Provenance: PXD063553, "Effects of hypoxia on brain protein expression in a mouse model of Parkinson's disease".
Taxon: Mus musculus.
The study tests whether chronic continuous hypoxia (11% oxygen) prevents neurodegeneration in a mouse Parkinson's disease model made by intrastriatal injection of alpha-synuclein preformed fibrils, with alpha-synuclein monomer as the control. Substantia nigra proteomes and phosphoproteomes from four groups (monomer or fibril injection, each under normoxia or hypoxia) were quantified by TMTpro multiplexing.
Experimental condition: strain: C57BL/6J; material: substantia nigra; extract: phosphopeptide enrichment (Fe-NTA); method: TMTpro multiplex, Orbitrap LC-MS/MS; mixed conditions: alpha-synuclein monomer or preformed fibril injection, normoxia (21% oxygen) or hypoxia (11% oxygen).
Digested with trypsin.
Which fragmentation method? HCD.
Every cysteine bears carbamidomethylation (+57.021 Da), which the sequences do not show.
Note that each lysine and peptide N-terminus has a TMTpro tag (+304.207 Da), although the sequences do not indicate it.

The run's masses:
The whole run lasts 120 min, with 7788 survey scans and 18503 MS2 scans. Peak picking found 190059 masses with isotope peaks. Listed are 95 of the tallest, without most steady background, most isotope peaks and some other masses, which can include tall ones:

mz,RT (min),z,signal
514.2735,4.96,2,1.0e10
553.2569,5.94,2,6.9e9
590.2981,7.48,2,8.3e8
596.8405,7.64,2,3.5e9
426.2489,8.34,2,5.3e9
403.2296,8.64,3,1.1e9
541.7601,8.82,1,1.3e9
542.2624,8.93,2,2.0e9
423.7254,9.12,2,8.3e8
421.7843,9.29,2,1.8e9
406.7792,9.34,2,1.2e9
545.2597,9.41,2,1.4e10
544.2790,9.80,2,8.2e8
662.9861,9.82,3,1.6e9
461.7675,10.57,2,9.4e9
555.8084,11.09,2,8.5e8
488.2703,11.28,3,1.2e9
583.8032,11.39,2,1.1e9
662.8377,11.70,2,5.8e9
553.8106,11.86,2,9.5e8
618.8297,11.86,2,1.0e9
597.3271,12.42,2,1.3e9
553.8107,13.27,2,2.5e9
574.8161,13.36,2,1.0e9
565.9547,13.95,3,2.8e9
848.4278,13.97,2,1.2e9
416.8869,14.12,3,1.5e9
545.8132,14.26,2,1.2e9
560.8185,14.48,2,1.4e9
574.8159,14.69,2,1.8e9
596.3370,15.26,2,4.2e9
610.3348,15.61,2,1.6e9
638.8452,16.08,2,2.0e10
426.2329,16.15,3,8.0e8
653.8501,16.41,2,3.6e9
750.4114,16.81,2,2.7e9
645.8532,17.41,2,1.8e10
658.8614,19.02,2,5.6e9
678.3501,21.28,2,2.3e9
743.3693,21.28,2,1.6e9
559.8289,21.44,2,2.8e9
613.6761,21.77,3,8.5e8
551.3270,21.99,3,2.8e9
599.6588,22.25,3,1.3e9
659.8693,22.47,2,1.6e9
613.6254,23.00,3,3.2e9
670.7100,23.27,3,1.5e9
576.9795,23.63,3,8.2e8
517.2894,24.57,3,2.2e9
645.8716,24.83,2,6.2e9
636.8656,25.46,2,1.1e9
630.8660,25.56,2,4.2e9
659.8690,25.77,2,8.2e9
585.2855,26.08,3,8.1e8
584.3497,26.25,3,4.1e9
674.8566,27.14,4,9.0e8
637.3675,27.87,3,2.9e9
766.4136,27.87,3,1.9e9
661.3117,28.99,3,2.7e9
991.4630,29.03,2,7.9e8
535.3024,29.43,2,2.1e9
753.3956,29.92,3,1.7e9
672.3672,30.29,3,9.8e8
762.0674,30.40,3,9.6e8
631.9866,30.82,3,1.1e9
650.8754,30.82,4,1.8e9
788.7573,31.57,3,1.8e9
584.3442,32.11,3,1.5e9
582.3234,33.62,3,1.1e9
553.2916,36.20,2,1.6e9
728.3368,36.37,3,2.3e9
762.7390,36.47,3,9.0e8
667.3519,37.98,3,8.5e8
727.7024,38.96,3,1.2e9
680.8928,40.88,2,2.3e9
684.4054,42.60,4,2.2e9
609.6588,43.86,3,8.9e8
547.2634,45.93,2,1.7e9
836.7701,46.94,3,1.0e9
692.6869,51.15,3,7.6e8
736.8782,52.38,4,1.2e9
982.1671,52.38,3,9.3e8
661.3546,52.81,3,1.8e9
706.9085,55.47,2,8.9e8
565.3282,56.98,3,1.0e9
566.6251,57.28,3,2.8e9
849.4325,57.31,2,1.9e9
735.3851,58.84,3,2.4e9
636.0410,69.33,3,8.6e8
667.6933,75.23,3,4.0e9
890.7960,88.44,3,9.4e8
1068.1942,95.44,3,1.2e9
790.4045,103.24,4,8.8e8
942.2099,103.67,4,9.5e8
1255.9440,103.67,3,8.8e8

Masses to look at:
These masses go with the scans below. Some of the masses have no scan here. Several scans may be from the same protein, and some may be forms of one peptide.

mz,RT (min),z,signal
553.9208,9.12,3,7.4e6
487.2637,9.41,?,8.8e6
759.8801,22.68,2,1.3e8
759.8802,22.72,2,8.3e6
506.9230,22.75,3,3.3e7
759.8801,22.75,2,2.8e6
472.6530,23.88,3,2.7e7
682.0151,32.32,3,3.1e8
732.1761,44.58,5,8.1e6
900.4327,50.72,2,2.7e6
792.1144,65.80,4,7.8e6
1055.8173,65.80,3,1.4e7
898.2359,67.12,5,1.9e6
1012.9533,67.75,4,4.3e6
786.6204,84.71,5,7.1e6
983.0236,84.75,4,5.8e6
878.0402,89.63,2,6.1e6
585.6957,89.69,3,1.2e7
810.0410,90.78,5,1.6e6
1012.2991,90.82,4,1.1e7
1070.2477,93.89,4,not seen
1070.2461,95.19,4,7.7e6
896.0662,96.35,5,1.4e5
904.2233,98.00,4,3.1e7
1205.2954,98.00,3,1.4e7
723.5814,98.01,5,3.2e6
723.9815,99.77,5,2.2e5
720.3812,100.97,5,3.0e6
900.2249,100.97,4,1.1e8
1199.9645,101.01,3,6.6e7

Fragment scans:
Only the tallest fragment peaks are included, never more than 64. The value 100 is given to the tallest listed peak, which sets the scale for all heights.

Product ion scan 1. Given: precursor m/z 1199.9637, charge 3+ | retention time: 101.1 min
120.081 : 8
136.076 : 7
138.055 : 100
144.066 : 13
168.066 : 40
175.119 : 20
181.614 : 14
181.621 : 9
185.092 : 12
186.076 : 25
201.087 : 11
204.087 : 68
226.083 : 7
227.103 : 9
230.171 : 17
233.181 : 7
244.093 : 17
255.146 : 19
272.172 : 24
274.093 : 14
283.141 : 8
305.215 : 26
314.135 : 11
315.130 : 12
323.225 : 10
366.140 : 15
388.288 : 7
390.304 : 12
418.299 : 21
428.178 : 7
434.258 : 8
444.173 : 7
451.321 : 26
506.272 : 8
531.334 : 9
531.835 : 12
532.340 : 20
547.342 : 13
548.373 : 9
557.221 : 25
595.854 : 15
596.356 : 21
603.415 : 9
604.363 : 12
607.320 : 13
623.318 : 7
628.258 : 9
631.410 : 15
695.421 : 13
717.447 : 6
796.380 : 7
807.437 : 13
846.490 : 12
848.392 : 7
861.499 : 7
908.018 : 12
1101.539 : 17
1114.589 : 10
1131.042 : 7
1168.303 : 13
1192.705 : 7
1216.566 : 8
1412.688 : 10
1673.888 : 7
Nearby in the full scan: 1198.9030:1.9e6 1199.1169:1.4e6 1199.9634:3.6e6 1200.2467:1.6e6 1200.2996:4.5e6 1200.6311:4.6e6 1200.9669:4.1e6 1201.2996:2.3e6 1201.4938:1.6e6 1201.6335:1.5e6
Matched peaks:
- y(1) +R, 175.119
- y(2) +P, 272.172
- y(6), 695.421
- y(9)(2+) +PIR, 531.334
- y(10)(2+) +E, 595.854
- b(1) +I, 418.299
- b(3) +GE, 604.363
- b(4) +L, 717.447
- b(5) +E, 846.490
- y(2)-17, 255.146
- a(1), 390.304
- whole tag, 305.215
- y(9)(2+) iso1, 531.835
- y(10)(2+) iso1, 596.356
Best hit: IGELEVGQMENIS[+79.9663]PGQIIDEPIRPVNIPR, 0.90

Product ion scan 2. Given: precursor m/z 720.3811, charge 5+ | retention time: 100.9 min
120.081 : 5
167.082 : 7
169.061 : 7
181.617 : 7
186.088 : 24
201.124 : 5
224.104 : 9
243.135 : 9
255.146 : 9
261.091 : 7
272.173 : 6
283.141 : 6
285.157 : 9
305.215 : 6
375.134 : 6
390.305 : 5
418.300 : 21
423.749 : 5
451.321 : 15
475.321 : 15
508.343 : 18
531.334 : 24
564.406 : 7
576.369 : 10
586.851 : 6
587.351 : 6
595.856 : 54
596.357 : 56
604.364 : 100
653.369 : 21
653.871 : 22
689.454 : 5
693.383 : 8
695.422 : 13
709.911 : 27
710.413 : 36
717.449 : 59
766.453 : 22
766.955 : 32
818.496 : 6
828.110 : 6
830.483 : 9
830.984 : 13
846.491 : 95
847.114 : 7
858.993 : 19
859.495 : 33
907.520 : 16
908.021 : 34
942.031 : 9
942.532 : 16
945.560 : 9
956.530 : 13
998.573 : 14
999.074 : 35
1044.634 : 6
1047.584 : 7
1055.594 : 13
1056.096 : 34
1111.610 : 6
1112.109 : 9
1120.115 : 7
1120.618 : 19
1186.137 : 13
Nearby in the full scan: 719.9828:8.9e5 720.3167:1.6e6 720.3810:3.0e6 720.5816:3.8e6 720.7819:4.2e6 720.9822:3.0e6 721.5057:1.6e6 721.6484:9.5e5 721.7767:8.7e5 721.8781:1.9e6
Same neutral mass as scan 1, in a different charge state and at about the same time. The peaks in common include that scan's b(1), b(3), b(4), b(5), y(2), y(6), y(9)(2+) and y(10)(2+).
Matched peaks:
- y(2) +PR, 272.173
- y(6), 695.422
- y(9)(2+) +PIR, 531.334
- y(10)(2+) +E, 595.856
- y(11)(2+) +D, 653.369
- y(12)(2+) +I, 709.911
- y(13)(2+) +I, 766.453
- y(14)(2+) +Q, 830.483
- y(15)(2+) +G, 858.993
- y(16)(2+) +P, 907.520
- b(1) +I, 418.300
- b(2) +G, 475.321
- b(3) +E, 604.364
- b(4) +L, 717.449
- b(5) +E, 846.491
- b(6) +V, 945.560
- y(2)-17, 255.146
- y(9)-17, 1044.634
- y(10)-18(2+), 586.851
- y(17)-98(2+), 942.031
- y(18)-98(2+), 998.573
- y(19)-98(2+), 1055.594
- y(20)-98(2+), 1120.115
- a(1), 390.305
- a(3), 576.369
- a(4), 689.454
- a(5), 818.496
- GQ internal, 186.088
- EL internal, 243.135
- ME internal, 261.091
- PGQ internal, 283.141
- VGQ internal, 285.157
- MEN internal, 375.134
- whole tag, 305.215
- y(10)-18(2+) iso1, 587.351
- y(10)(2+) iso1, 596.357
- y(11)(2+) iso1, 653.871
- y(12)(2+) iso1, 710.413
- y(13)(2+) iso1, 766.955
- y(14)(2+) iso1, 830.984
- y(15)(2+) iso1, 859.495
- y(16)(2+) iso1, 908.021
- y(17)-98(2+) iso1, 942.532
Best hit: IGELEVGQMENIS[+79.9663]PGQIIDEPIRPVNIPR, 0.98

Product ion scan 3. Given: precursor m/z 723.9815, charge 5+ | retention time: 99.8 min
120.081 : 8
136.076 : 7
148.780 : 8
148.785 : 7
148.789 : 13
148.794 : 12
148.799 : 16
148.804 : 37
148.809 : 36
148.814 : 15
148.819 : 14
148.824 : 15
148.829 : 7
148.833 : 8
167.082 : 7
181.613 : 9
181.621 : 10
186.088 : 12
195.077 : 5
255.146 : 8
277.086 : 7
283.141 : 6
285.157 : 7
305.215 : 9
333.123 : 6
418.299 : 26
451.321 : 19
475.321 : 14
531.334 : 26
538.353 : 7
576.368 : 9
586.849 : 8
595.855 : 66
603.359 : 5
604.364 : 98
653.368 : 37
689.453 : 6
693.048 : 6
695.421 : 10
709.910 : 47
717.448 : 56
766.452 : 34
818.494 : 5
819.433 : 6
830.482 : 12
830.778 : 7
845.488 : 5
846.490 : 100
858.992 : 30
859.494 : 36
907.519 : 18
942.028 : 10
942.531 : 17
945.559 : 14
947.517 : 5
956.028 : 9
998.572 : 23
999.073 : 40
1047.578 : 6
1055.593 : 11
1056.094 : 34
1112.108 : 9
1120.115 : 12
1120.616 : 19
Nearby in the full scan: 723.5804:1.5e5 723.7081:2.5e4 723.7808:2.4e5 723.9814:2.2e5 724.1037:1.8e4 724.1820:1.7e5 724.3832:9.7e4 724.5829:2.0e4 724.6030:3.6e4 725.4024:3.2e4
Matched peaks:
- y(6), 695.421
- y(9)(2+) +PIR, 531.334
- y(10)(2+) +E, 595.855
- y(11)(2+) +D, 653.368
- y(12)(2+) +I, 709.910
- y(13)(2+) +I, 766.452
- y(14)(2+) +Q, 830.482
- y(15)(2+) +G, 858.992
- y(16)(2+) +P, 907.519
- b(1) +I, 418.299
- b(2) +G, 475.321
- b(3) +E, 604.364
- b(4) +L, 717.448
- b(5) +E, 846.490
- b(6) +V, 945.559
- y(2)-17, 255.146
- y(10)-18(2+), 586.849
- y(17)-98(2+), 942.028
- y(18)-98(2+), 998.572
- y(19)-98(2+), 1055.593
- y(20)-98(2+), 1120.115
- a(3), 576.368
- a(4), 689.453
- a(5), 818.494
- GQ internal, 186.088
- M[+15.9949]E internal, 277.086
- PGQ internal, 283.141
- VGQ internal, 285.157
- GQM[+15.9949] internal, 333.123
- whole tag, 305.215
- y(15)(2+) iso1, 859.494
- y(17)-98(2+) iso1, 942.531
- y(18)-98(2+) iso1, 999.073
- y(19)-98(2+) iso1, 1056.094
- y(20)-98(2+) iso1, 1120.616
Best hit: IGELEVGQM[+15.9949]ENIS[+79.9663]PGQIIDEPIRPVNIPR via the M+2 peak, 0.99

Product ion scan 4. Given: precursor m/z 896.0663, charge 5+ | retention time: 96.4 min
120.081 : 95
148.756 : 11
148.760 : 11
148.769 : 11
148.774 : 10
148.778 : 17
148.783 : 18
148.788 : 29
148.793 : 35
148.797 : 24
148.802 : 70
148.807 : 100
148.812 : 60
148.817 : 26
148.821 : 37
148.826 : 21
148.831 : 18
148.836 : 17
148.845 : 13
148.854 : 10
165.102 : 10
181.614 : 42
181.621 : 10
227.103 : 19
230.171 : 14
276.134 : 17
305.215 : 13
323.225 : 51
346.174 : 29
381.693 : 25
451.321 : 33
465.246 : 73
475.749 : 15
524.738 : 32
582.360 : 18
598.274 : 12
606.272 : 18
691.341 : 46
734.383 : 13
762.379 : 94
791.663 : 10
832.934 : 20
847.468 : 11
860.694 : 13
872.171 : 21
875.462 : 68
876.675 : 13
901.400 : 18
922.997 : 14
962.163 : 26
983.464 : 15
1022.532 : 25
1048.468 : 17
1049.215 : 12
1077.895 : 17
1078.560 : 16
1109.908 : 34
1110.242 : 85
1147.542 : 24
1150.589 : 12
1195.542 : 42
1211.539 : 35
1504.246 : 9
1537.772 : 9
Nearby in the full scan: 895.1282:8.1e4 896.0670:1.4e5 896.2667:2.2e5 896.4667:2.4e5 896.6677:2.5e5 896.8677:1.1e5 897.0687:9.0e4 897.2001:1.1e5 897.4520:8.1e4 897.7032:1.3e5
Matched peaks: none
Best hit: no peptide assigned

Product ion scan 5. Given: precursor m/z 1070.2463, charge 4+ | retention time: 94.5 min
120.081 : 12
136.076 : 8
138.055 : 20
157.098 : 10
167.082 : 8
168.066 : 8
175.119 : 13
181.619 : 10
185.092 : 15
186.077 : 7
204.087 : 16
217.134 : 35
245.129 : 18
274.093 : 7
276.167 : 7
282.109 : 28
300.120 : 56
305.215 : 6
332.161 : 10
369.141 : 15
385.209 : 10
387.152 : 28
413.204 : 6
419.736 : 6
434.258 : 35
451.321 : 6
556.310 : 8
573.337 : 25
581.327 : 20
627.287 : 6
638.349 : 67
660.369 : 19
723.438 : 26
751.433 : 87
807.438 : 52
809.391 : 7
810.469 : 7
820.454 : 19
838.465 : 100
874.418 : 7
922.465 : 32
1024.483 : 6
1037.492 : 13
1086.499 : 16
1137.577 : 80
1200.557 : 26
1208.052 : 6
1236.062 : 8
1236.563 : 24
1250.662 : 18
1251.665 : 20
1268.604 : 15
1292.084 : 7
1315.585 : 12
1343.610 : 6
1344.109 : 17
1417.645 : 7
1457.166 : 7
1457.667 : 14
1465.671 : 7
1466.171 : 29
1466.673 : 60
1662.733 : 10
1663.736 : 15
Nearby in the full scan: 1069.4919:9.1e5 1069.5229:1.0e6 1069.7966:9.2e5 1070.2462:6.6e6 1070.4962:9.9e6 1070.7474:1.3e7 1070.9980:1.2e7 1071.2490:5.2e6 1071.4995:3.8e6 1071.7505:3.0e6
Matched peaks:
- y(1) +R, 175.119
- y(2) +T, 276.167
- y(5) +PSI, 573.337
- y(6) +S, 660.369
- y(7) +F, 807.438
- y(8) +D, 922.465
- y(9) +D, 1037.492
- y(10) +Y, 1200.557
- y(11) +D, 1315.585
- y(14) +PSY, 1662.733
- b(1) +E, 434.258
- b(2) +F, 581.327
- b(3) +G, 638.349
- b(4) +I, 751.433
- b(5) +S, 838.465
- b(8) +PSD, 1137.577
- b(9) +I, 1250.662
- y(5)-17, 556.310
- y(23)-98(2+), 1236.062
- y(25)-98(2+), 1343.610
- y(27)-98(2+), 1465.671
- b(5)-18, 820.454
- a(4), 723.438
- a(5), 810.469
- SP-28 internal, 157.098
- SP-18 internal, 167.082
- SP internal, 185.092
- PF-28 internal, 217.134
- PF internal, 245.129
- PSD-18 internal, 282.109
- PSD internal, 300.120
- PFS internal, 332.161
- ISPS internal, 385.209
- SPSD internal, 387.152
- PSDI internal, 413.204
- immonium F, 120.081
- immonium Y, 136.076
- whole tag, 305.215
- b(9) iso1, 1251.665
- y(25)-98(2+) iso1, 1344.109
- y(14) iso1, 1663.736
Best hit: EFGISPSDIPFSQGGGSRPDLS[+79.9663]PSYDYDDFSPSITR, 0.70 / EFGISPSDIPFSQGGGS[+79.9663]RPDLSPSYDYDDFSPSITR, 0.25
The fragments leave the site open.

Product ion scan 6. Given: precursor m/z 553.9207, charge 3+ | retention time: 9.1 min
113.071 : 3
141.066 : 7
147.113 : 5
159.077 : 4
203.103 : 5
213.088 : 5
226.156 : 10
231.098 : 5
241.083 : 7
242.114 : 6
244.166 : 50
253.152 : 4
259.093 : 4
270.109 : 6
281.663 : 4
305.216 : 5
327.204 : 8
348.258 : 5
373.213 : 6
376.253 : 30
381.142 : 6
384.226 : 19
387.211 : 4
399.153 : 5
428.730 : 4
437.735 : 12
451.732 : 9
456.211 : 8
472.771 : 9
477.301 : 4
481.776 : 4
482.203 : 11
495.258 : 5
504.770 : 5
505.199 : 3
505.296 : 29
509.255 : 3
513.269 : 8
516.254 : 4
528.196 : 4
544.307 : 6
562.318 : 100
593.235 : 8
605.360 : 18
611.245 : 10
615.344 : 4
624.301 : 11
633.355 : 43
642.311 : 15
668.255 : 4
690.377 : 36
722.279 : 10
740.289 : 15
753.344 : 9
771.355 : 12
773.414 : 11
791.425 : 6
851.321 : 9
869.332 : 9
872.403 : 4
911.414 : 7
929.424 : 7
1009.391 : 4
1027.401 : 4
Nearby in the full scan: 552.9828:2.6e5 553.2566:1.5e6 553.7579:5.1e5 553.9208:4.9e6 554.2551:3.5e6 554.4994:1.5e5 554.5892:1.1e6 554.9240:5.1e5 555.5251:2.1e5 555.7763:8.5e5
Matched peaks: none
Best hit: no reliable match

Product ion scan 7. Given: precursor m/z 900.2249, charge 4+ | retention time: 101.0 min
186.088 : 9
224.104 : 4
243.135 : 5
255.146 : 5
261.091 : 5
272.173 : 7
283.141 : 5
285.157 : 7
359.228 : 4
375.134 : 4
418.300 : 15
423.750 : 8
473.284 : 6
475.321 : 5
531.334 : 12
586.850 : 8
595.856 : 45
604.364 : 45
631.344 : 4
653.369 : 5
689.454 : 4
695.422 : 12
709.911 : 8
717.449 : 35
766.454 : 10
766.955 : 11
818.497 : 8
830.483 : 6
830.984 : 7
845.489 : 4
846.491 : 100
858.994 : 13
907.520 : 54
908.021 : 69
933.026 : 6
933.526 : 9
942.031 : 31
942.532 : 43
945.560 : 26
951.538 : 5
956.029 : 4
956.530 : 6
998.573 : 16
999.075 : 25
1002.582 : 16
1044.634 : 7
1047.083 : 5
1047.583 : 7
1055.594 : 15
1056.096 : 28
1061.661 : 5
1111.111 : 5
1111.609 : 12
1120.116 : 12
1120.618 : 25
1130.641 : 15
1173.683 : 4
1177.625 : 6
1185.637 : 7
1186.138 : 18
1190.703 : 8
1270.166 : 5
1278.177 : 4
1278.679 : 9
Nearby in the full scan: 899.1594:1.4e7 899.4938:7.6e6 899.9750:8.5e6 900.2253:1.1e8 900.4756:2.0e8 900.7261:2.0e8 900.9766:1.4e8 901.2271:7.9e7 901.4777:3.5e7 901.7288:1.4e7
The same neutral mass as scan 1, at another charge and at about the same time. Shared peaks include scan 1's b(1), b(3), b(4), b(5), y(2), y(6), y(9)(2+) and y(10)(2+).
Matched peaks:
- y(2) +PR, 272.173
- y(6), 695.422
- y(9) +PIR, 1061.661
- y(9)(2+), 531.334
- y(10) +E, 1190.703
- y(10)(2+), 595.856
- y(11)(2+) +D, 653.369
- y(12)(2+) +I, 709.911
- y(13)(2+) +I, 766.454
- y(14)(2+) +Q, 830.483
- y(15)(2+) +G, 858.994
- y(16)(2+) +P, 907.520
- b(1) +I, 418.300
- b(2) +G, 475.321
- b(3) +E, 604.364
- b(4) +L, 717.449
- b(5) +E, 846.491
- b(6) +V, 945.560
- b(7) +G, 1002.582
- b(8) +Q, 1130.641
- y(2)-17, 255.146
- y(9)-17, 1044.634
- y(10)-17, 1173.683
- y(10)-18(2+), 586.850
- y(17)-98(2+), 942.031
- y(18)-98(2+), 998.573
- y(19)-98(2+), 1055.594
- y(20)-98(2+), 1120.116
- y(21)-98(2+), 1185.637
- y(23)-98(2+), 1278.177
- a(4), 689.454
- a(5), 818.497
- GQ internal, 186.088
- EL internal, 243.135
- ME internal, 261.091
- PGQ internal, 283.141
- VGQ internal, 285.157
- MEN internal, 375.134
- y(13)(2+) iso1, 766.955
- y(14)(2+) iso1, 830.984
- y(16)(2+) iso1, 908.021
- y(17)-98(2+) iso1, 942.532
- y(18)-98(2+) iso1, 999.075
- y(19)-98(2+) iso1, 1056.096
- y(20)-98(2+) iso1, 1120.618
- y(21)-98(2+) iso1, 1186.138
- y(23)-98(2+) iso1, 1278.679
Best hit: IGELEVGQMENIS[+79.9663]PGQIIDEPIRPVNIPR, 0.99

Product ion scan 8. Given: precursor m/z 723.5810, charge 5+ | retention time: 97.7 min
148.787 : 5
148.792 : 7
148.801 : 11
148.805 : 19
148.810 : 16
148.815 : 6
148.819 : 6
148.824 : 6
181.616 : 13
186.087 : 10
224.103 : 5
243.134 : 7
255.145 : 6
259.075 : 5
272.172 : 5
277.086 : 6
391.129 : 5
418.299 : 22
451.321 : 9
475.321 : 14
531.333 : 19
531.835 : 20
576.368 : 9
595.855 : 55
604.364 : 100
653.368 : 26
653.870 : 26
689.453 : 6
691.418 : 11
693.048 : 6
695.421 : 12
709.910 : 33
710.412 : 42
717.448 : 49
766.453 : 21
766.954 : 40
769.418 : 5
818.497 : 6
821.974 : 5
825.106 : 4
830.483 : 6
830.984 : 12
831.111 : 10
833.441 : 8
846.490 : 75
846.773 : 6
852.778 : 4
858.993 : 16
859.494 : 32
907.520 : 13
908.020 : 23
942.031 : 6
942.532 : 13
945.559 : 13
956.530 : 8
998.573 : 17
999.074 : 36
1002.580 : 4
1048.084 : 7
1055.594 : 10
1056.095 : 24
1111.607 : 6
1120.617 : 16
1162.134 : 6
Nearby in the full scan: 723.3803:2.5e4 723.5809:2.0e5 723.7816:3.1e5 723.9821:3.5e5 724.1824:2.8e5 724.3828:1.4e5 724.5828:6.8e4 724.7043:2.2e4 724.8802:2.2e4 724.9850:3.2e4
Relative to scan 7, this peptide measures about 16.00 Da heavier. The peaks in common include that scan's y(9)(2+), y(10)(2+), y(11)(2+), y(12)(2+), y(13)(2+), y(14)(2+), y(15)(2+) and y(16)(2+).
Matched peaks:
- y(2) +PR, 272.172
- y(6), 695.421
- y(9)(2+) +PIR, 531.333
- y(10)(2+) +E, 595.855
- y(11)(2+) +D, 653.368
- y(12)(2+) +I, 709.910
- y(13)(2+) +I, 766.453
- y(14)(2+) +Q, 830.483
- y(15)(2+) +G, 858.993
- y(16)(2+) +P, 907.520
- b(1) +I, 418.299
- b(2) +G, 475.321
- b(3) +E, 604.364
- b(4) +L, 717.448
- b(5) +E, 846.490
- b(6) +V, 945.559
- b(7) +G, 1002.580
- y(2)-17, 255.145
- y(14)-17(2+), 821.974
- y(17)-98(2+), 942.031
- y(18)-98(2+), 998.573
- y(19)-98(2+), 1055.594
- a(3), 576.368
- a(4), 689.453
- a(5), 818.497
- GQ internal, 186.087
- EL internal, 243.134
- M[+15.9949]E-18 internal, 259.075
- M[+15.9949]E internal, 277.086
- M[+15.9949]EN internal, 391.129
- y(9)(2+) iso1, 531.835
- y(11)(2+) iso1, 653.870
- y(12)(2+) iso1, 710.412
- y(15)(2+) iso1, 859.494
- y(16)(2+) iso1, 908.020
- y(18)-98(2+) iso1, 999.074
- y(19)-98(2+) iso1, 1056.095
Best hit: IGELEVGQM[+15.9949]ENIS[+79.9663]PGQIIDEPIRPVNIPR, 0.99

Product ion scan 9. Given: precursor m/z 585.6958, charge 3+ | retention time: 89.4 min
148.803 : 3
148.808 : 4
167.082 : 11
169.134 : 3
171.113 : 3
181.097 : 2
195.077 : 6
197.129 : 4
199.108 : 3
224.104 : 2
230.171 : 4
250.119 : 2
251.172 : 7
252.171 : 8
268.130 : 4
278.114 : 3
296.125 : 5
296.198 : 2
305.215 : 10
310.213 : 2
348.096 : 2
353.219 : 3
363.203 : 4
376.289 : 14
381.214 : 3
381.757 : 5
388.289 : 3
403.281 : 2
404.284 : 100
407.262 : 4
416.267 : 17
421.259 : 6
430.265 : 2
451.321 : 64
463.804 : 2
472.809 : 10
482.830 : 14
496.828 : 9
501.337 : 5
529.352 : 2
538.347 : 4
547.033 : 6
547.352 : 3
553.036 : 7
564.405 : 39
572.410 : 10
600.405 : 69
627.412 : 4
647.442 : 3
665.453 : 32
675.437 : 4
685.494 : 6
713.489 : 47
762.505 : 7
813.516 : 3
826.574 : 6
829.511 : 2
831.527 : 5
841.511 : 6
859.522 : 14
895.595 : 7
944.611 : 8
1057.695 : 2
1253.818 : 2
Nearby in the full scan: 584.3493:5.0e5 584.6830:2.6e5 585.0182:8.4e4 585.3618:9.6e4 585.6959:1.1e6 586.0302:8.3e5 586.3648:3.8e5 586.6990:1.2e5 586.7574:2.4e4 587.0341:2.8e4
Matched peaks:
- y(1) +K, 451.321
- y(2) +L, 564.405
- y(3) +T, 665.453
- y(4) +P, 762.505
- y(4)(2+), 381.757
- b(1) +V, 404.284
- b(2) +P, 501.337
- b(3) +V, 600.405
- b(4) +L, 713.489
- b(5) +I, 826.574
- y(3)-18, 647.442
- y(5)-98, 831.527
- y(5)-98(2+), 416.267
- y(6)-98, 944.611
- y(6)-98(2+), 472.809
- y(7)-98, 1057.695
- y(7)-98(2+), 529.352
- y(9)-98, 1253.818
- y(9)-98(2+), 627.412
- b(6)-98, 895.595
- a(1), 376.289
- a(3), 572.410
- a(4), 685.494
- precursor-98(3+), 553.036
- PV-28 internal, 169.134
- PT-28 internal, 171.113
- PT-18 internal, 181.097
- PV internal, 197.129
- PT internal, 199.108
- PVL internal, 310.213
- whole tag, 305.215
Best hit: VPVLIS[+79.9663]PTLK, 0.99

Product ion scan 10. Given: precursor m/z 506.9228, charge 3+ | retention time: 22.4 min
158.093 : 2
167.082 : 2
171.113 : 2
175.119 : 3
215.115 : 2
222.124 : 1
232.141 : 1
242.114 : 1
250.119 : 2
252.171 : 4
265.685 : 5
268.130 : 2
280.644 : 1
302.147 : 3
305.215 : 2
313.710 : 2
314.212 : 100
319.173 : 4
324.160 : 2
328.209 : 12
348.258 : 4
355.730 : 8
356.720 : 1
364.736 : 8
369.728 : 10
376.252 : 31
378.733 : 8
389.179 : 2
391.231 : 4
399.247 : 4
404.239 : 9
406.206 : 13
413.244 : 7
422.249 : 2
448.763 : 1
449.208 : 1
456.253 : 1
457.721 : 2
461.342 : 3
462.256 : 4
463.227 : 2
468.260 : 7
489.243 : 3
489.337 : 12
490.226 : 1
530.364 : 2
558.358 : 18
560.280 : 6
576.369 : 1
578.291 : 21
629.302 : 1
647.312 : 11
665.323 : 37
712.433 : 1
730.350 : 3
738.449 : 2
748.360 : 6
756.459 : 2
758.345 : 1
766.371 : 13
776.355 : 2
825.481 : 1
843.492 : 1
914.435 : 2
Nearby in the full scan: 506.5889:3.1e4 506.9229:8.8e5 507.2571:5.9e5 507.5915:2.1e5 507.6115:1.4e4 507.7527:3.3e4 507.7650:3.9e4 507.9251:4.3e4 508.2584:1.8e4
Matched peaks:
- y(1) +R, 175.119
- y(2) +G, 232.141
- y(3) +S, 319.173
- y(4) +S, 406.206
- y(6) +AT, 578.291
- y(7) +S, 665.323
- y(8) +T, 766.371
- b(1) +A, 376.252
- b(2) +I, 489.337
- y(1)-17, 158.093
- y(2)-17, 215.115
- y(3)-17, 302.147
- y(4)-17, 389.179
- y(5)-18, 489.243
- y(5)-17, 490.226
- y(6)-18, 560.280
- y(6)-18(2+), 280.644
- y(7)-18, 647.312
- y(7)-18(2+), 324.160
- y(8)-18, 748.360
- b(3)-98, 558.358
- b(5)-98, 756.459
- b(6)-98, 843.492
- a(1), 348.258
- a(2), 461.342
- whole tag, 305.215
Best hit: AIS[+79.9663]PTSATSSGR, 0.98

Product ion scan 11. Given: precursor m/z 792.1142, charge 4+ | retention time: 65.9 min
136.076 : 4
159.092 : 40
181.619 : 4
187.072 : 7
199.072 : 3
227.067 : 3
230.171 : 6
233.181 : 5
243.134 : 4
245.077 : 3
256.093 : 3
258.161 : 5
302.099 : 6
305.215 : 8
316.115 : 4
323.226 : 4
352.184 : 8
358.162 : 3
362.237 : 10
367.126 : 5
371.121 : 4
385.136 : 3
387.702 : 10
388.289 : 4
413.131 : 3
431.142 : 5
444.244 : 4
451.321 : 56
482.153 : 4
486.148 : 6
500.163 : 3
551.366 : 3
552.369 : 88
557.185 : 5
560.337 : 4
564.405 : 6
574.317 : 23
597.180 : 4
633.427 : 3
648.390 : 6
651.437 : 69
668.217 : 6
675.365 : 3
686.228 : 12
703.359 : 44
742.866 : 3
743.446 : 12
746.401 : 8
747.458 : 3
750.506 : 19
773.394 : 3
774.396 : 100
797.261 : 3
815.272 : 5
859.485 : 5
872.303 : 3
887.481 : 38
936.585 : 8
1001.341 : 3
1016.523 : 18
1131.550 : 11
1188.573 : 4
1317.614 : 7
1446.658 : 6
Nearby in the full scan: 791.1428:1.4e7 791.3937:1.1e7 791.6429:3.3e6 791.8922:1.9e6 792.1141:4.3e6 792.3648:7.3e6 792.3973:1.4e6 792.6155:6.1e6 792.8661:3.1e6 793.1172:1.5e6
Matched peaks:
- y(1) +K, 451.321
- y(2) +T, 552.369
- y(3) +V, 651.437
- y(4) +V, 750.506
- y(5) +W, 936.585
- b(1) +G, 362.237
- b(3) +PD, 574.317
- b(4) +E, 703.359
- b(5) +A, 774.396
- b(6) +I, 887.481
- b(7) +E, 1016.523
- b(8) +D, 1131.550
- b(9) +G, 1188.573
- b(10) +E, 1317.614
- b(11) +E, 1446.658
- y(3)-18, 633.427
- a(4), 675.365
- a(5), 746.401
- a(6), 859.485
- GE internal, 187.072
- DE-18 internal, 227.067
- IE internal, 243.134
- DE internal, 245.077
- EDG internal, 302.099
- DEA internal, 316.115
- IED internal, 358.162
- EDGE internal, 431.142
- immonium W, 159.092
- whole tag, 305.215
Best hit: GPDEAIEDGEEGS[+79.9663]EDDAEWVVTK, 0.99

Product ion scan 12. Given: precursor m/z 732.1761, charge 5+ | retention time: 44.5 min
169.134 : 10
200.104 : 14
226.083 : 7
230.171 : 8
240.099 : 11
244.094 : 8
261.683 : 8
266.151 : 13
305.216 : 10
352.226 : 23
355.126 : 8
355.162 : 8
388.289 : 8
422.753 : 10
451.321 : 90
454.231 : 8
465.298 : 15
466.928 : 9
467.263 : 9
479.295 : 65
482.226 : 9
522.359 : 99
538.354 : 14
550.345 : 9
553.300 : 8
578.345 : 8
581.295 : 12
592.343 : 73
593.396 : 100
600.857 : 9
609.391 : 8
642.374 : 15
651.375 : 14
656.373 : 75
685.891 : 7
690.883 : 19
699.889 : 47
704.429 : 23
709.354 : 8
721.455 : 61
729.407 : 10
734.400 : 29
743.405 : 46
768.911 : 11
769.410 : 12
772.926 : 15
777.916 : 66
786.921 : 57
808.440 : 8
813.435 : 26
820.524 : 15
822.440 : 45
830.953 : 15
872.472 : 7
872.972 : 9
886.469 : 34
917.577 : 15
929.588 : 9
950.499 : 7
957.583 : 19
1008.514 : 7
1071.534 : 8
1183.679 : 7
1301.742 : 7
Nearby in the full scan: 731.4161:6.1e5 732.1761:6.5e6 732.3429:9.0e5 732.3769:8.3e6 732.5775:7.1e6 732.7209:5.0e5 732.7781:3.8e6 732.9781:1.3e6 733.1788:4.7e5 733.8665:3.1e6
Matched peaks:
- y(1) +K, 451.321
- y(2) +A, 522.359
- y(2)(2+), 261.683
- y(3) +A, 593.396
- y(4) +Q, 721.455
- y(5) +V, 820.524
- y(6) +P, 917.577
- b(5)(2+), 422.753
- b(6) +L, 957.583
- b(6)(2+), 479.295
- b(8) +PE, 1183.679
- b(8)(2+), 592.343
- b(9)(2+) +Q, 656.373
- b(10)(2+) +S, 699.889
- b(11)(2+) +S, 743.405
- b(12)(2+) +S, 786.921
- b(13)(2+) +A, 822.440
- b(14)(2+) +Q, 886.469
- b(15)(2+) +Q, 950.499
- y(4)-17, 704.429
- y(8)-18(2+), 550.345
- y(10)-18, 1301.742
- y(10)-18(2+), 651.375
- b(10)-18(2+), 690.883
- b(11)-18(2+), 734.400
- b(12)-18(2+), 777.916
- b(13)-18(2+), 813.435
- a(6), 929.588
- AQ internal, 200.104
- QN[+0.9840] internal, 244.094
- PEQ internal, 355.162
- PVQAA internal, 467.263
- whole tag, 305.216
Best hit: ARPSQLPEQSSSAQQN[+0.9840]GS[+79.9663]VSDISPVQAAK, 0.50 / ARPSQLPEQSSSAQQNGSVSDIS[+79.9663]PVQAAK via the M+1 peak, 0.35

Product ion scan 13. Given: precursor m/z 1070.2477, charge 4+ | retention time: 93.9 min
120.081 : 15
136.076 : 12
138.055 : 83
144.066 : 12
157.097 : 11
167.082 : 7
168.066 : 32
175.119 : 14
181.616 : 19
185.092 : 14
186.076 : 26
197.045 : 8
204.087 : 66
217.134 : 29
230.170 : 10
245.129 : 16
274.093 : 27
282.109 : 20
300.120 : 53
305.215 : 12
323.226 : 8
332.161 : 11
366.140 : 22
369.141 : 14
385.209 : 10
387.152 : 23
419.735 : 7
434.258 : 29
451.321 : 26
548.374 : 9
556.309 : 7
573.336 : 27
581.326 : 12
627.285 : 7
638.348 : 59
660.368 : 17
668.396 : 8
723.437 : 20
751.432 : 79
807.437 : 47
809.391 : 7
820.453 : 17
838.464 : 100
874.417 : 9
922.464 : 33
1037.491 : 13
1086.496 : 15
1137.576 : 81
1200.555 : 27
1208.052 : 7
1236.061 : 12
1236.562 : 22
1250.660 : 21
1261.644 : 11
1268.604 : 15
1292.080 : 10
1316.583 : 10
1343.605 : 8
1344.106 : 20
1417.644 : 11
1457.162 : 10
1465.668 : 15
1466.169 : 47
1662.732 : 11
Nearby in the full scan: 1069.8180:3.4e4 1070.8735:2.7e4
Matched peaks:
- y(1) +R, 175.119
- y(5), 573.336
- y(6) +S, 660.368
- y(7) +F, 807.437
- y(8) +D, 922.464
- y(9) +D, 1037.491
- y(10) +Y, 1200.555
- y(14), 1662.732
- b(1) +E, 434.258
- b(2) +F, 581.326
- b(3) +G, 638.348
- b(4) +I, 751.432
- b(5) +S, 838.464
- b(8) +PSD, 1137.576
- b(9) +I, 1250.660
- y(5)-17, 556.309
- y(23)-98(2+), 1236.061
- y(25)-98(2+), 1343.605
- y(27)-98(2+), 1465.668
- b(5)-18, 820.453
- a(4), 723.437
- SP-28 internal, 157.097
- SP-18 internal, 167.082
- SP internal, 185.092
- PF-28 internal, 217.134
- PF internal, 245.129
- PSD-18 internal, 282.109
- PSD internal, 300.120
- PFS internal, 332.161
- ISPS internal, 385.209
- SPSD internal, 387.152
- immonium F, 120.081
- immonium Y, 136.076
- whole tag, 305.215
- y(23)-98(2+) iso1, 1236.562
- y(25)-98(2+) iso1, 1344.106
- y(27)-98(2+) iso1, 1466.169
Best hit: EFGISPSDIPFSQGGGSRPDLS[+79.9663]PSYDYDDFSPSITR, 0.65 / EFGISPSDIPFSQGGGS[+79.9663]RPDLSPSYDYDDFSPSITR, 0.20
The fragments leave the site open.

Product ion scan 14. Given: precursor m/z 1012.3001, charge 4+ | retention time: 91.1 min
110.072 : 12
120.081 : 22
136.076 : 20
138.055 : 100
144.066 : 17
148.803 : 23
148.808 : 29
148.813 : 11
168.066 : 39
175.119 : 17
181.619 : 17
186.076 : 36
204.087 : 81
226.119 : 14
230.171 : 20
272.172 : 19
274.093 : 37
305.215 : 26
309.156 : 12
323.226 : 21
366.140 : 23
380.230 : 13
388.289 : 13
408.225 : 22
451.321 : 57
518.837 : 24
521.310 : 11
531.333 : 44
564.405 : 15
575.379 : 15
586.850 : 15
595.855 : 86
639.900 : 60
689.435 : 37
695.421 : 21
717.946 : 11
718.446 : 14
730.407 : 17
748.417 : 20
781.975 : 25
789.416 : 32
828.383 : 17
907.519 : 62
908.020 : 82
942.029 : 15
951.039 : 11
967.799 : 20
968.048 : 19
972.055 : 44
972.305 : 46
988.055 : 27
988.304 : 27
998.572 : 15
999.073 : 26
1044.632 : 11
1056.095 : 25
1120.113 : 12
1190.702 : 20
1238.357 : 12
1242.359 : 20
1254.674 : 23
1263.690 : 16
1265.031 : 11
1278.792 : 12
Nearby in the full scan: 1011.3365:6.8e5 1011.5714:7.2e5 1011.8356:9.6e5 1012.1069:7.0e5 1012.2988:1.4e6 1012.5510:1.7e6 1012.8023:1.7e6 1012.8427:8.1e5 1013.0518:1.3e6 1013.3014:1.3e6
Against scan 8, the neutral mass is about 432.30 Da heavier. The peaks in common include scan 8's y(2), y(6), y(9)(2+), y(10)(2+) and y(16)(2+). Shifted by that mass: scan 8's b(5) to 1278.792 (b(6) here).
Matched peaks:
- y(1) +R, 175.119
- y(2) +P, 272.172
- y(6), 695.421
- y(9)(2+) +PIR, 531.333
- y(10) +E, 1190.702
- y(10)(2+), 595.855
- y(16)(2+), 907.519
- b(4)(2+), 518.837
- b(5)(2+) +L, 575.379
- b(6) +E, 1278.792
- b(6)(2+), 639.900
- b(7)(2+) +V, 689.435
- b(8)(2+) +G, 717.946
- b(9)(2+) +Q, 781.975
- y(9)-17, 1044.632
- y(10)-18(2+), 586.850
- y(17)-98(2+), 942.029
- y(18)-98(2+), 998.572
- y(20)-98(2+), 1120.113
- PVNIP internal, 521.310
- whole tag, 305.215
- b(8)(2+) iso1, 718.446
- y(16)(2+) iso1, 908.020
- y(18)-98(2+) iso1, 999.073
Best hit: KIGELEVGQM[+15.9949]ENIS[+79.9663]PGQIIDEPIRPVNIPR, 0.99

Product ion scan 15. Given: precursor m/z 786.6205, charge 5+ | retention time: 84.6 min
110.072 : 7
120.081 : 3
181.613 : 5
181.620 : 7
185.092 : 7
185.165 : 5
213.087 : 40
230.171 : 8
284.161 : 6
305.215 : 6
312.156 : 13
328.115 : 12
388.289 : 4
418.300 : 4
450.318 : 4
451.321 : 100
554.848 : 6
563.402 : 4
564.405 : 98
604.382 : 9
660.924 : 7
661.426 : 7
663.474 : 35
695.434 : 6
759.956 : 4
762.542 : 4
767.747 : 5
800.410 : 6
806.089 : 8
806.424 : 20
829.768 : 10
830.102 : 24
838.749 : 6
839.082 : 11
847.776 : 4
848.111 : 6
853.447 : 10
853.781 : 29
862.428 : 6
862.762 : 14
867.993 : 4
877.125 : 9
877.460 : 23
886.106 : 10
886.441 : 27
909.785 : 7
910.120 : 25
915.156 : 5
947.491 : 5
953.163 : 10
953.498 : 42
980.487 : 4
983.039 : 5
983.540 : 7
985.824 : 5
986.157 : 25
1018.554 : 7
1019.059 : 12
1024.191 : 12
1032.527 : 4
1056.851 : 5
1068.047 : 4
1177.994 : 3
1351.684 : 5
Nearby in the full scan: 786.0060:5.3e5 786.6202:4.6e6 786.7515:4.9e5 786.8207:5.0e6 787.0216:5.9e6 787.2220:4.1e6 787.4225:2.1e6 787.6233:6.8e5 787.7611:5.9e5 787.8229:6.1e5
Matched peaks:
- y(1) +K, 451.321
- y(2) +I, 564.405
- y(3) +V, 663.474
- y(4) +V, 762.542
- b(1) +I, 418.300
- b(4)(2+) +KEE, 554.848
- b(5)(2+) +V, 604.382
- b(6)(2+) +L, 660.924
- b(15)(3+), 800.410
- b(16)(3+) +D, 838.749
- b(17)(3+) +A, 862.428
- b(18)(3+) +A, 886.106
- b(19)(3+) +A, 909.785
- b(21)(3+) +LD, 985.824
- b(7)-98(2+), 695.434
- b(8)-98(2+), 759.956
- b(10)-98(2+), 867.993
- b(12)-98(2+), 983.039
- b(13)-98(2+), 1018.554
- DP-28 internal, 185.092
- DP internal, 213.087
- PDV internal, 312.156
- DPD internal, 328.115
- immonium H, 110.072
- whole tag, 305.215
- b(6)(2+) iso1, 661.426
- b(16)(3+) iso1, 839.082
- b(17)(3+) iso1, 862.762
- b(18)(3+) iso1, 886.441
- b(12)-98(2+) iso1, 983.540
- b(13)-98(2+) iso1, 1019.059
Best hit: IKEEVLS[+79.9663]ESETEAHQDAAALDPDVVIK, 0.95

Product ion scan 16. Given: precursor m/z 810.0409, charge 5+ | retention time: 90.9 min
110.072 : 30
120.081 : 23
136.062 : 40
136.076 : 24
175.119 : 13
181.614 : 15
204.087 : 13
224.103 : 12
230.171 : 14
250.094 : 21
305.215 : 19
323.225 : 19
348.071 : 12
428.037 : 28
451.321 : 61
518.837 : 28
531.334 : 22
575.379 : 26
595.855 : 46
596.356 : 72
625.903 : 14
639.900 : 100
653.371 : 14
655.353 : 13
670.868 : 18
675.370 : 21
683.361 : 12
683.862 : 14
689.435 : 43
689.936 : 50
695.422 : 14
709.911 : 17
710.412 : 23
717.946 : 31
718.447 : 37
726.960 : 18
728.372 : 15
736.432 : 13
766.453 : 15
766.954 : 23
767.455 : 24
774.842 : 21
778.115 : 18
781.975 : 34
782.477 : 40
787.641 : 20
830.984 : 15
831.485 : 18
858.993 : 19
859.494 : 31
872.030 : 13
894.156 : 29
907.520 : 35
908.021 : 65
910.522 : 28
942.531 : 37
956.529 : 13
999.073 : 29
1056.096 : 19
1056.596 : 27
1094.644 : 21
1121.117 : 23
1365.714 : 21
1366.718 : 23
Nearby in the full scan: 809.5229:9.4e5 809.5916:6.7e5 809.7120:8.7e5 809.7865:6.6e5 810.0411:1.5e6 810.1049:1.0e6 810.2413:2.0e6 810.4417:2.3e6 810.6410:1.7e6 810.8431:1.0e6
The same neutral mass as scan 14, in a different charge state and at about the same time. Shared peaks include scan 14's b(7)(2+), b(8)(2+), b(9)(2+), y(1), y(6), y(9)(2+), y(10)(2+) and y(16)(2+).
Matched peaks:
- y(1) +R, 175.119
- y(6), 695.422
- y(9)(2+) +PIR, 531.334
- y(10)(2+) +E, 595.855
- y(11)(2+) +D, 653.371
- y(12)(2+) +I, 709.911
- y(13)(2+) +I, 766.453
- y(15)(2+) +GQ, 858.993
- y(16)(2+) +P, 907.520
- b(4)(2+), 518.837
- b(5)(2+) +L, 575.379
- b(6)(2+) +E, 639.900
- b(7)(2+) +V, 689.435
- b(8)(2+) +G, 717.946
- b(9)(2+) +Q, 781.975
- whole tag, 305.215
- b(7)(2+) iso1, 689.936
- y(12)(2+) iso1, 710.412
- b(8)(2+) iso1, 718.447
- y(13)(2+) iso1, 766.954
- y(13)(2+) iso2, 767.455
- b(9)(2+) iso1, 782.477
- y(15)(2+) iso1, 859.494
- y(16)(2+) iso1, 908.021
Best hit: KIGELEVGQM[+15.9949]ENIS[+79.9663]PGQIIDEPIRPVNIPR, 0.98

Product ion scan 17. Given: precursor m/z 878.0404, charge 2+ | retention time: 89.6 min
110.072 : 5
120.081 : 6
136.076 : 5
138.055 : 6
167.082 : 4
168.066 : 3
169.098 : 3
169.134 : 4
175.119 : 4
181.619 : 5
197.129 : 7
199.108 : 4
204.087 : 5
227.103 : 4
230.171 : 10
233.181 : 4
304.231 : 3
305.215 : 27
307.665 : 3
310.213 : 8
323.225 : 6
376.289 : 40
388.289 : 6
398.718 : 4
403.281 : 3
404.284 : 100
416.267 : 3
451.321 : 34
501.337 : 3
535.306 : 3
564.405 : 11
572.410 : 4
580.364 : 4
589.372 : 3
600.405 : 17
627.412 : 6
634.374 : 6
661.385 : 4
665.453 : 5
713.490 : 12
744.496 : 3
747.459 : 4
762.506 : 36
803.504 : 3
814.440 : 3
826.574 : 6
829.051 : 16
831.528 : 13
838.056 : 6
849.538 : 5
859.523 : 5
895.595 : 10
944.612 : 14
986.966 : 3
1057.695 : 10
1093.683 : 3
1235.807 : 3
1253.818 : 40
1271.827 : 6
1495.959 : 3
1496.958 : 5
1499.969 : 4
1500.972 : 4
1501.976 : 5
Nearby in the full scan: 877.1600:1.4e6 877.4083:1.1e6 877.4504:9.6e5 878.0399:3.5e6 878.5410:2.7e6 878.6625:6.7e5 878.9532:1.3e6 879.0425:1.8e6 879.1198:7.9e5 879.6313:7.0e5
Same neutral mass as scan 9, in a different charge state and at about the same time. Recurring here: scan 9's b(2), b(3), b(4), b(5), y(1), y(2), y(3) and y(4).
Matched peaks:
- y(1) +K, 451.321
- y(2) +L, 564.405
- y(3) +T, 665.453
- y(4) +P, 762.506
- b(1) +V, 404.284
- b(2) +P, 501.337
- b(3) +V, 600.405
- b(4) +L, 713.490
- b(5) +I, 826.574
- y(4)-18, 744.496
- y(5)-98, 831.528
- y(5)-98(2+), 416.267
- y(6)-98, 944.612
- y(7)-98, 1057.695
- y(9)-98, 1253.818
- y(9)-98(2+), 627.412
- b(6)-98, 895.595
- a(1), 376.289
- a(3), 572.410
- precursor-98(2+), 829.051
- PV-28 internal, 169.134
- PV internal, 197.129
- PT internal, 199.108
- PVL internal, 310.213
- whole tag, 305.215
Best hit: VPVLIS[+79.9663]PTLK, 0.99

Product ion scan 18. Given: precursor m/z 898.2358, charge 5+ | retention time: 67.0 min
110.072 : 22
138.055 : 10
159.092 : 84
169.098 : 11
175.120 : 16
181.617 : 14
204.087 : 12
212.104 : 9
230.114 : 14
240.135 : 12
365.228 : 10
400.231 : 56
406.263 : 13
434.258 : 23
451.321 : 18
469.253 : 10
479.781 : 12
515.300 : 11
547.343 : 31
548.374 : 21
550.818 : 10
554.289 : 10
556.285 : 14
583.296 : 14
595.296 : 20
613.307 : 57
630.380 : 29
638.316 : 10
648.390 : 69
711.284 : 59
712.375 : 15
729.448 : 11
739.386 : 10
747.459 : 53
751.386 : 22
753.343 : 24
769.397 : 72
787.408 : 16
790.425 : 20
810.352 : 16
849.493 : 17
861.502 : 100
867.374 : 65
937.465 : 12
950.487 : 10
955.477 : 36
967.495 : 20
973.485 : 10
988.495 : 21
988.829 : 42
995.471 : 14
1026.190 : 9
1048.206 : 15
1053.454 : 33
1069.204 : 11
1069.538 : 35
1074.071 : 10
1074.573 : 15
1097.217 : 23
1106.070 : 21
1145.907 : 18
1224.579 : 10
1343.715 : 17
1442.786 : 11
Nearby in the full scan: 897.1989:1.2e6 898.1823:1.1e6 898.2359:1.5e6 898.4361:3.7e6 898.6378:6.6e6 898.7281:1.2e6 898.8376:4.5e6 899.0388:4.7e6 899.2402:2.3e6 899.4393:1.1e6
Matched peaks:
- y(1) +R, 175.120
- y(3) +PQ, 400.231
- y(6) +GSS[+79.9663], 711.284
- y(7) +V, 810.352
- y(8) +G, 867.374
- y(9) +W, 1053.454
- b(1) +E, 434.258
- b(2) +L, 547.343
- b(3) +T, 648.390
- b(4) +V, 747.459
- b(5) +N, 861.502
- b(11), 1343.715
- b(12) +V, 1442.786
- b(13)(2+) +H, 790.425
- b(18)(2+), 1106.070
- b(25)(3+), 988.495
- b(26)(3+) +L, 1026.190
- b(27)(3+) +E, 1069.204
- y(4)-98, 469.253
- y(5)-98, 556.285
- y(6)-98, 613.307
- y(7)-98, 712.375
- y(8)-98, 769.397
- y(9)-98, 955.477
- b(3)-18, 630.380
- b(4)-18, 729.448
- a(1), 406.263
- PA internal, 169.098
- NP internal, 212.104
- TQ internal, 230.114
- PAA internal, 240.135
- PPSQID internal, 638.316
- immonium H, 110.072
- immonium W, 159.092
- b(25)(3+) iso1, 988.829
- b(27)(3+) iso1, 1069.538
Best hit: ELTVNPAAAGDVHPIM[+15.9949]HHPPSQIDDLETQWGVGSS[+79.9663]PQR, 0.95

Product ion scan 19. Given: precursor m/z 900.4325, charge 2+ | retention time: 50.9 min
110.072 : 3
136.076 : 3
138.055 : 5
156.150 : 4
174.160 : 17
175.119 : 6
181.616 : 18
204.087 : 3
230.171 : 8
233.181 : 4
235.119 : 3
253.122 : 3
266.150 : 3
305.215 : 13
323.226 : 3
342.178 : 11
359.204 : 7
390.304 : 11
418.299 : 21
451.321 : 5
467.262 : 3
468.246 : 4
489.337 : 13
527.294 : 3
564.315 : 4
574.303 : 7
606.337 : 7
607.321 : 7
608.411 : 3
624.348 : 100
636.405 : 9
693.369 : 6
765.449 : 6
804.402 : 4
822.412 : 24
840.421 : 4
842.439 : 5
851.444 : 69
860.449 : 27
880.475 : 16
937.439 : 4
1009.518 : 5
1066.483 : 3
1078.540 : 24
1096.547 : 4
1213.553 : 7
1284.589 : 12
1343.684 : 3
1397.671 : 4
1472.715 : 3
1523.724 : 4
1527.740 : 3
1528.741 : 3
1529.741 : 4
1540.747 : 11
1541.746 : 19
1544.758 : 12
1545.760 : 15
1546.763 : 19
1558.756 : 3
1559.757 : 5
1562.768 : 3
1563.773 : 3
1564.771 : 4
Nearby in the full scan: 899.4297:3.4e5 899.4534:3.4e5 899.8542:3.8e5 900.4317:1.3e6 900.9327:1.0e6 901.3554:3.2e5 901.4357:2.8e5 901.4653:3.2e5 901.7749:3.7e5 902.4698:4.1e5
Matched peaks:
- y(1) +R, 175.119
- y(3) +PS, 359.204
- y(5) +PA, 527.294
- y(6) +P, 624.348
- b(1) +L, 418.299
- b(2) +A, 489.337
- b(3) +F, 636.405
- b(4) +E, 765.449
- b(5) +D, 880.475
- b(6) +E, 1009.518
- y(3)-17, 342.178
- y(6)-18, 606.337
- y(6)-17, 607.321
- y(7)-98, 693.369
- y(8)-98, 822.412
- y(9)-98, 937.439
- y(10)-98, 1066.483
- y(11)-98, 1213.553
- y(12)-98, 1284.589
- b(7)-98, 1078.540
- b(10)-98, 1343.684
- a(1), 390.304
- a(3), 608.411
- precursor-98(2+), 851.444
- PPA internal, 266.150
- whole tag, 305.215
Best hit: LAFEDES[+79.9663]PPAPSR, 0.99

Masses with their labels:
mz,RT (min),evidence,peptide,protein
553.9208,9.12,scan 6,unknown,-
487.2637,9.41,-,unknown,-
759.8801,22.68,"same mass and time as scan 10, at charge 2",AIS[+79.9663]PTSATSSGR,Myo5a
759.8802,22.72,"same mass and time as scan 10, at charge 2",AIS[+79.9663]PTSATSSGR,Myo5a
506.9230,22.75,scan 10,AIS[+79.9663]PTSATSSGR,Myo5a
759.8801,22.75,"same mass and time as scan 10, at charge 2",AIS[+79.9663]PTSATSSGR,Myo5a
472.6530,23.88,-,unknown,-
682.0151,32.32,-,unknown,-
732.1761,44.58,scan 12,ARPSQLPEQSSSAQQN[+0.9840]GS[+79.9663]VSDISPVQAAK (modification uncertain),Kif2a (or a close relative)
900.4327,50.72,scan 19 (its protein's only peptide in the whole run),LAFEDES[+79.9663]PPAPSR,Grin2d (rests on one peptide)
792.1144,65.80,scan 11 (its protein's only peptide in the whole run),GPDEAIEDGEEGS[+79.9663]EDDAEWVVTK,Ehd2 (rests on one peptide)
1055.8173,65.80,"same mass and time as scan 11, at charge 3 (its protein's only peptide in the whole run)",GPDEAIEDGEEGS[+79.9663]EDDAEWVVTK,Ehd2 (rests on one peptide)
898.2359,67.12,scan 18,ELTVNPAAAGDVHPIM[+15.9949]HHPPSQIDDLETQWGVGSS[+79.9663]PQR,Kif2a (or a close relative)
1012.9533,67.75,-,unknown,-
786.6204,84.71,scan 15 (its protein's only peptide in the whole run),IKEEVLS[+79.9663]ESETEAHQDAAALDPDVVIK,Anapc4 (rests on one peptide)
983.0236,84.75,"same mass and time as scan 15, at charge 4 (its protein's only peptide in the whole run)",IKEEVLS[+79.9663]ESETEAHQDAAALDPDVVIK,Anapc4 (rests on one peptide)
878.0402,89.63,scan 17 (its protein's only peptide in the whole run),VPVLIS[+79.9663]PTLK,Abl2 (rests on one peptide)
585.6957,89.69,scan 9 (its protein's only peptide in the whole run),VPVLIS[+79.9663]PTLK,Abl2 (rests on one peptide)
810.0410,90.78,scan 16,KIGELEVGQM[+15.9949]ENIS[+79.9663]PGQIIDEPIRPVNIPR,Myo5a
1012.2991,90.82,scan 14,KIGELEVGQM[+15.9949]ENIS[+79.9663]PGQIIDEPIRPVNIPR,Myo5a
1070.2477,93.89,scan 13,EFGISPSDIPFSQGGGSRPDLS[+79.9663]PSYDYDDFSPSITR (site uncertain),Kif2a
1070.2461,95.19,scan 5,EFGISPSDIPFSQGGGSRPDLS[+79.9663]PSYDYDDFSPSITR (site uncertain),Kif2a
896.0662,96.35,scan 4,unknown,-
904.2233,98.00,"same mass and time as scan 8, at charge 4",IGELEVGQM[+15.9949]ENIS[+79.9663]PGQIIDEPIRPVNIPR,Myo5a
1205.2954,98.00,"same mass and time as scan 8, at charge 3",IGELEVGQM[+15.9949]ENIS[+79.9663]PGQIIDEPIRPVNIPR,Myo5a
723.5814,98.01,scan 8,IGELEVGQM[+15.9949]ENIS[+79.9663]PGQIIDEPIRPVNIPR,Myo5a
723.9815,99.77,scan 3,IGELEVGQM[+15.9949]ENIS[+79.9663]PGQIIDEPIRPVNIPR via the M+2 peak,Myo5a
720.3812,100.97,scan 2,IGELEVGQMENIS[+79.9663]PGQIIDEPIRPVNIPR,Myo5a
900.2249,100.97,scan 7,IGELEVGQMENIS[+79.9663]PGQIIDEPIRPVNIPR,Myo5a
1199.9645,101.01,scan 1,IGELEVGQMENIS[+79.9663]PGQIIDEPIRPVNIPR,Myo5a

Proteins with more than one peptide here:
- Scans 1, 2, 3, 7, 8, 10, 14 and 16: 3 peptides of Unconventional myosin-Va (Myo5a, Q99104). These scans cover residues 598-609 and 1437-1466 of its 1853 residues.
- Scans 5, 12, 13 and 18: 3 peptides of Isoform 1 of Kinesin-like protein KIF2A (Kif2a, P28740-1). These scans cover residues 90-118, 524-559 and 562-599 of its 716 residues. 2 of the peptides could also come from a close relative.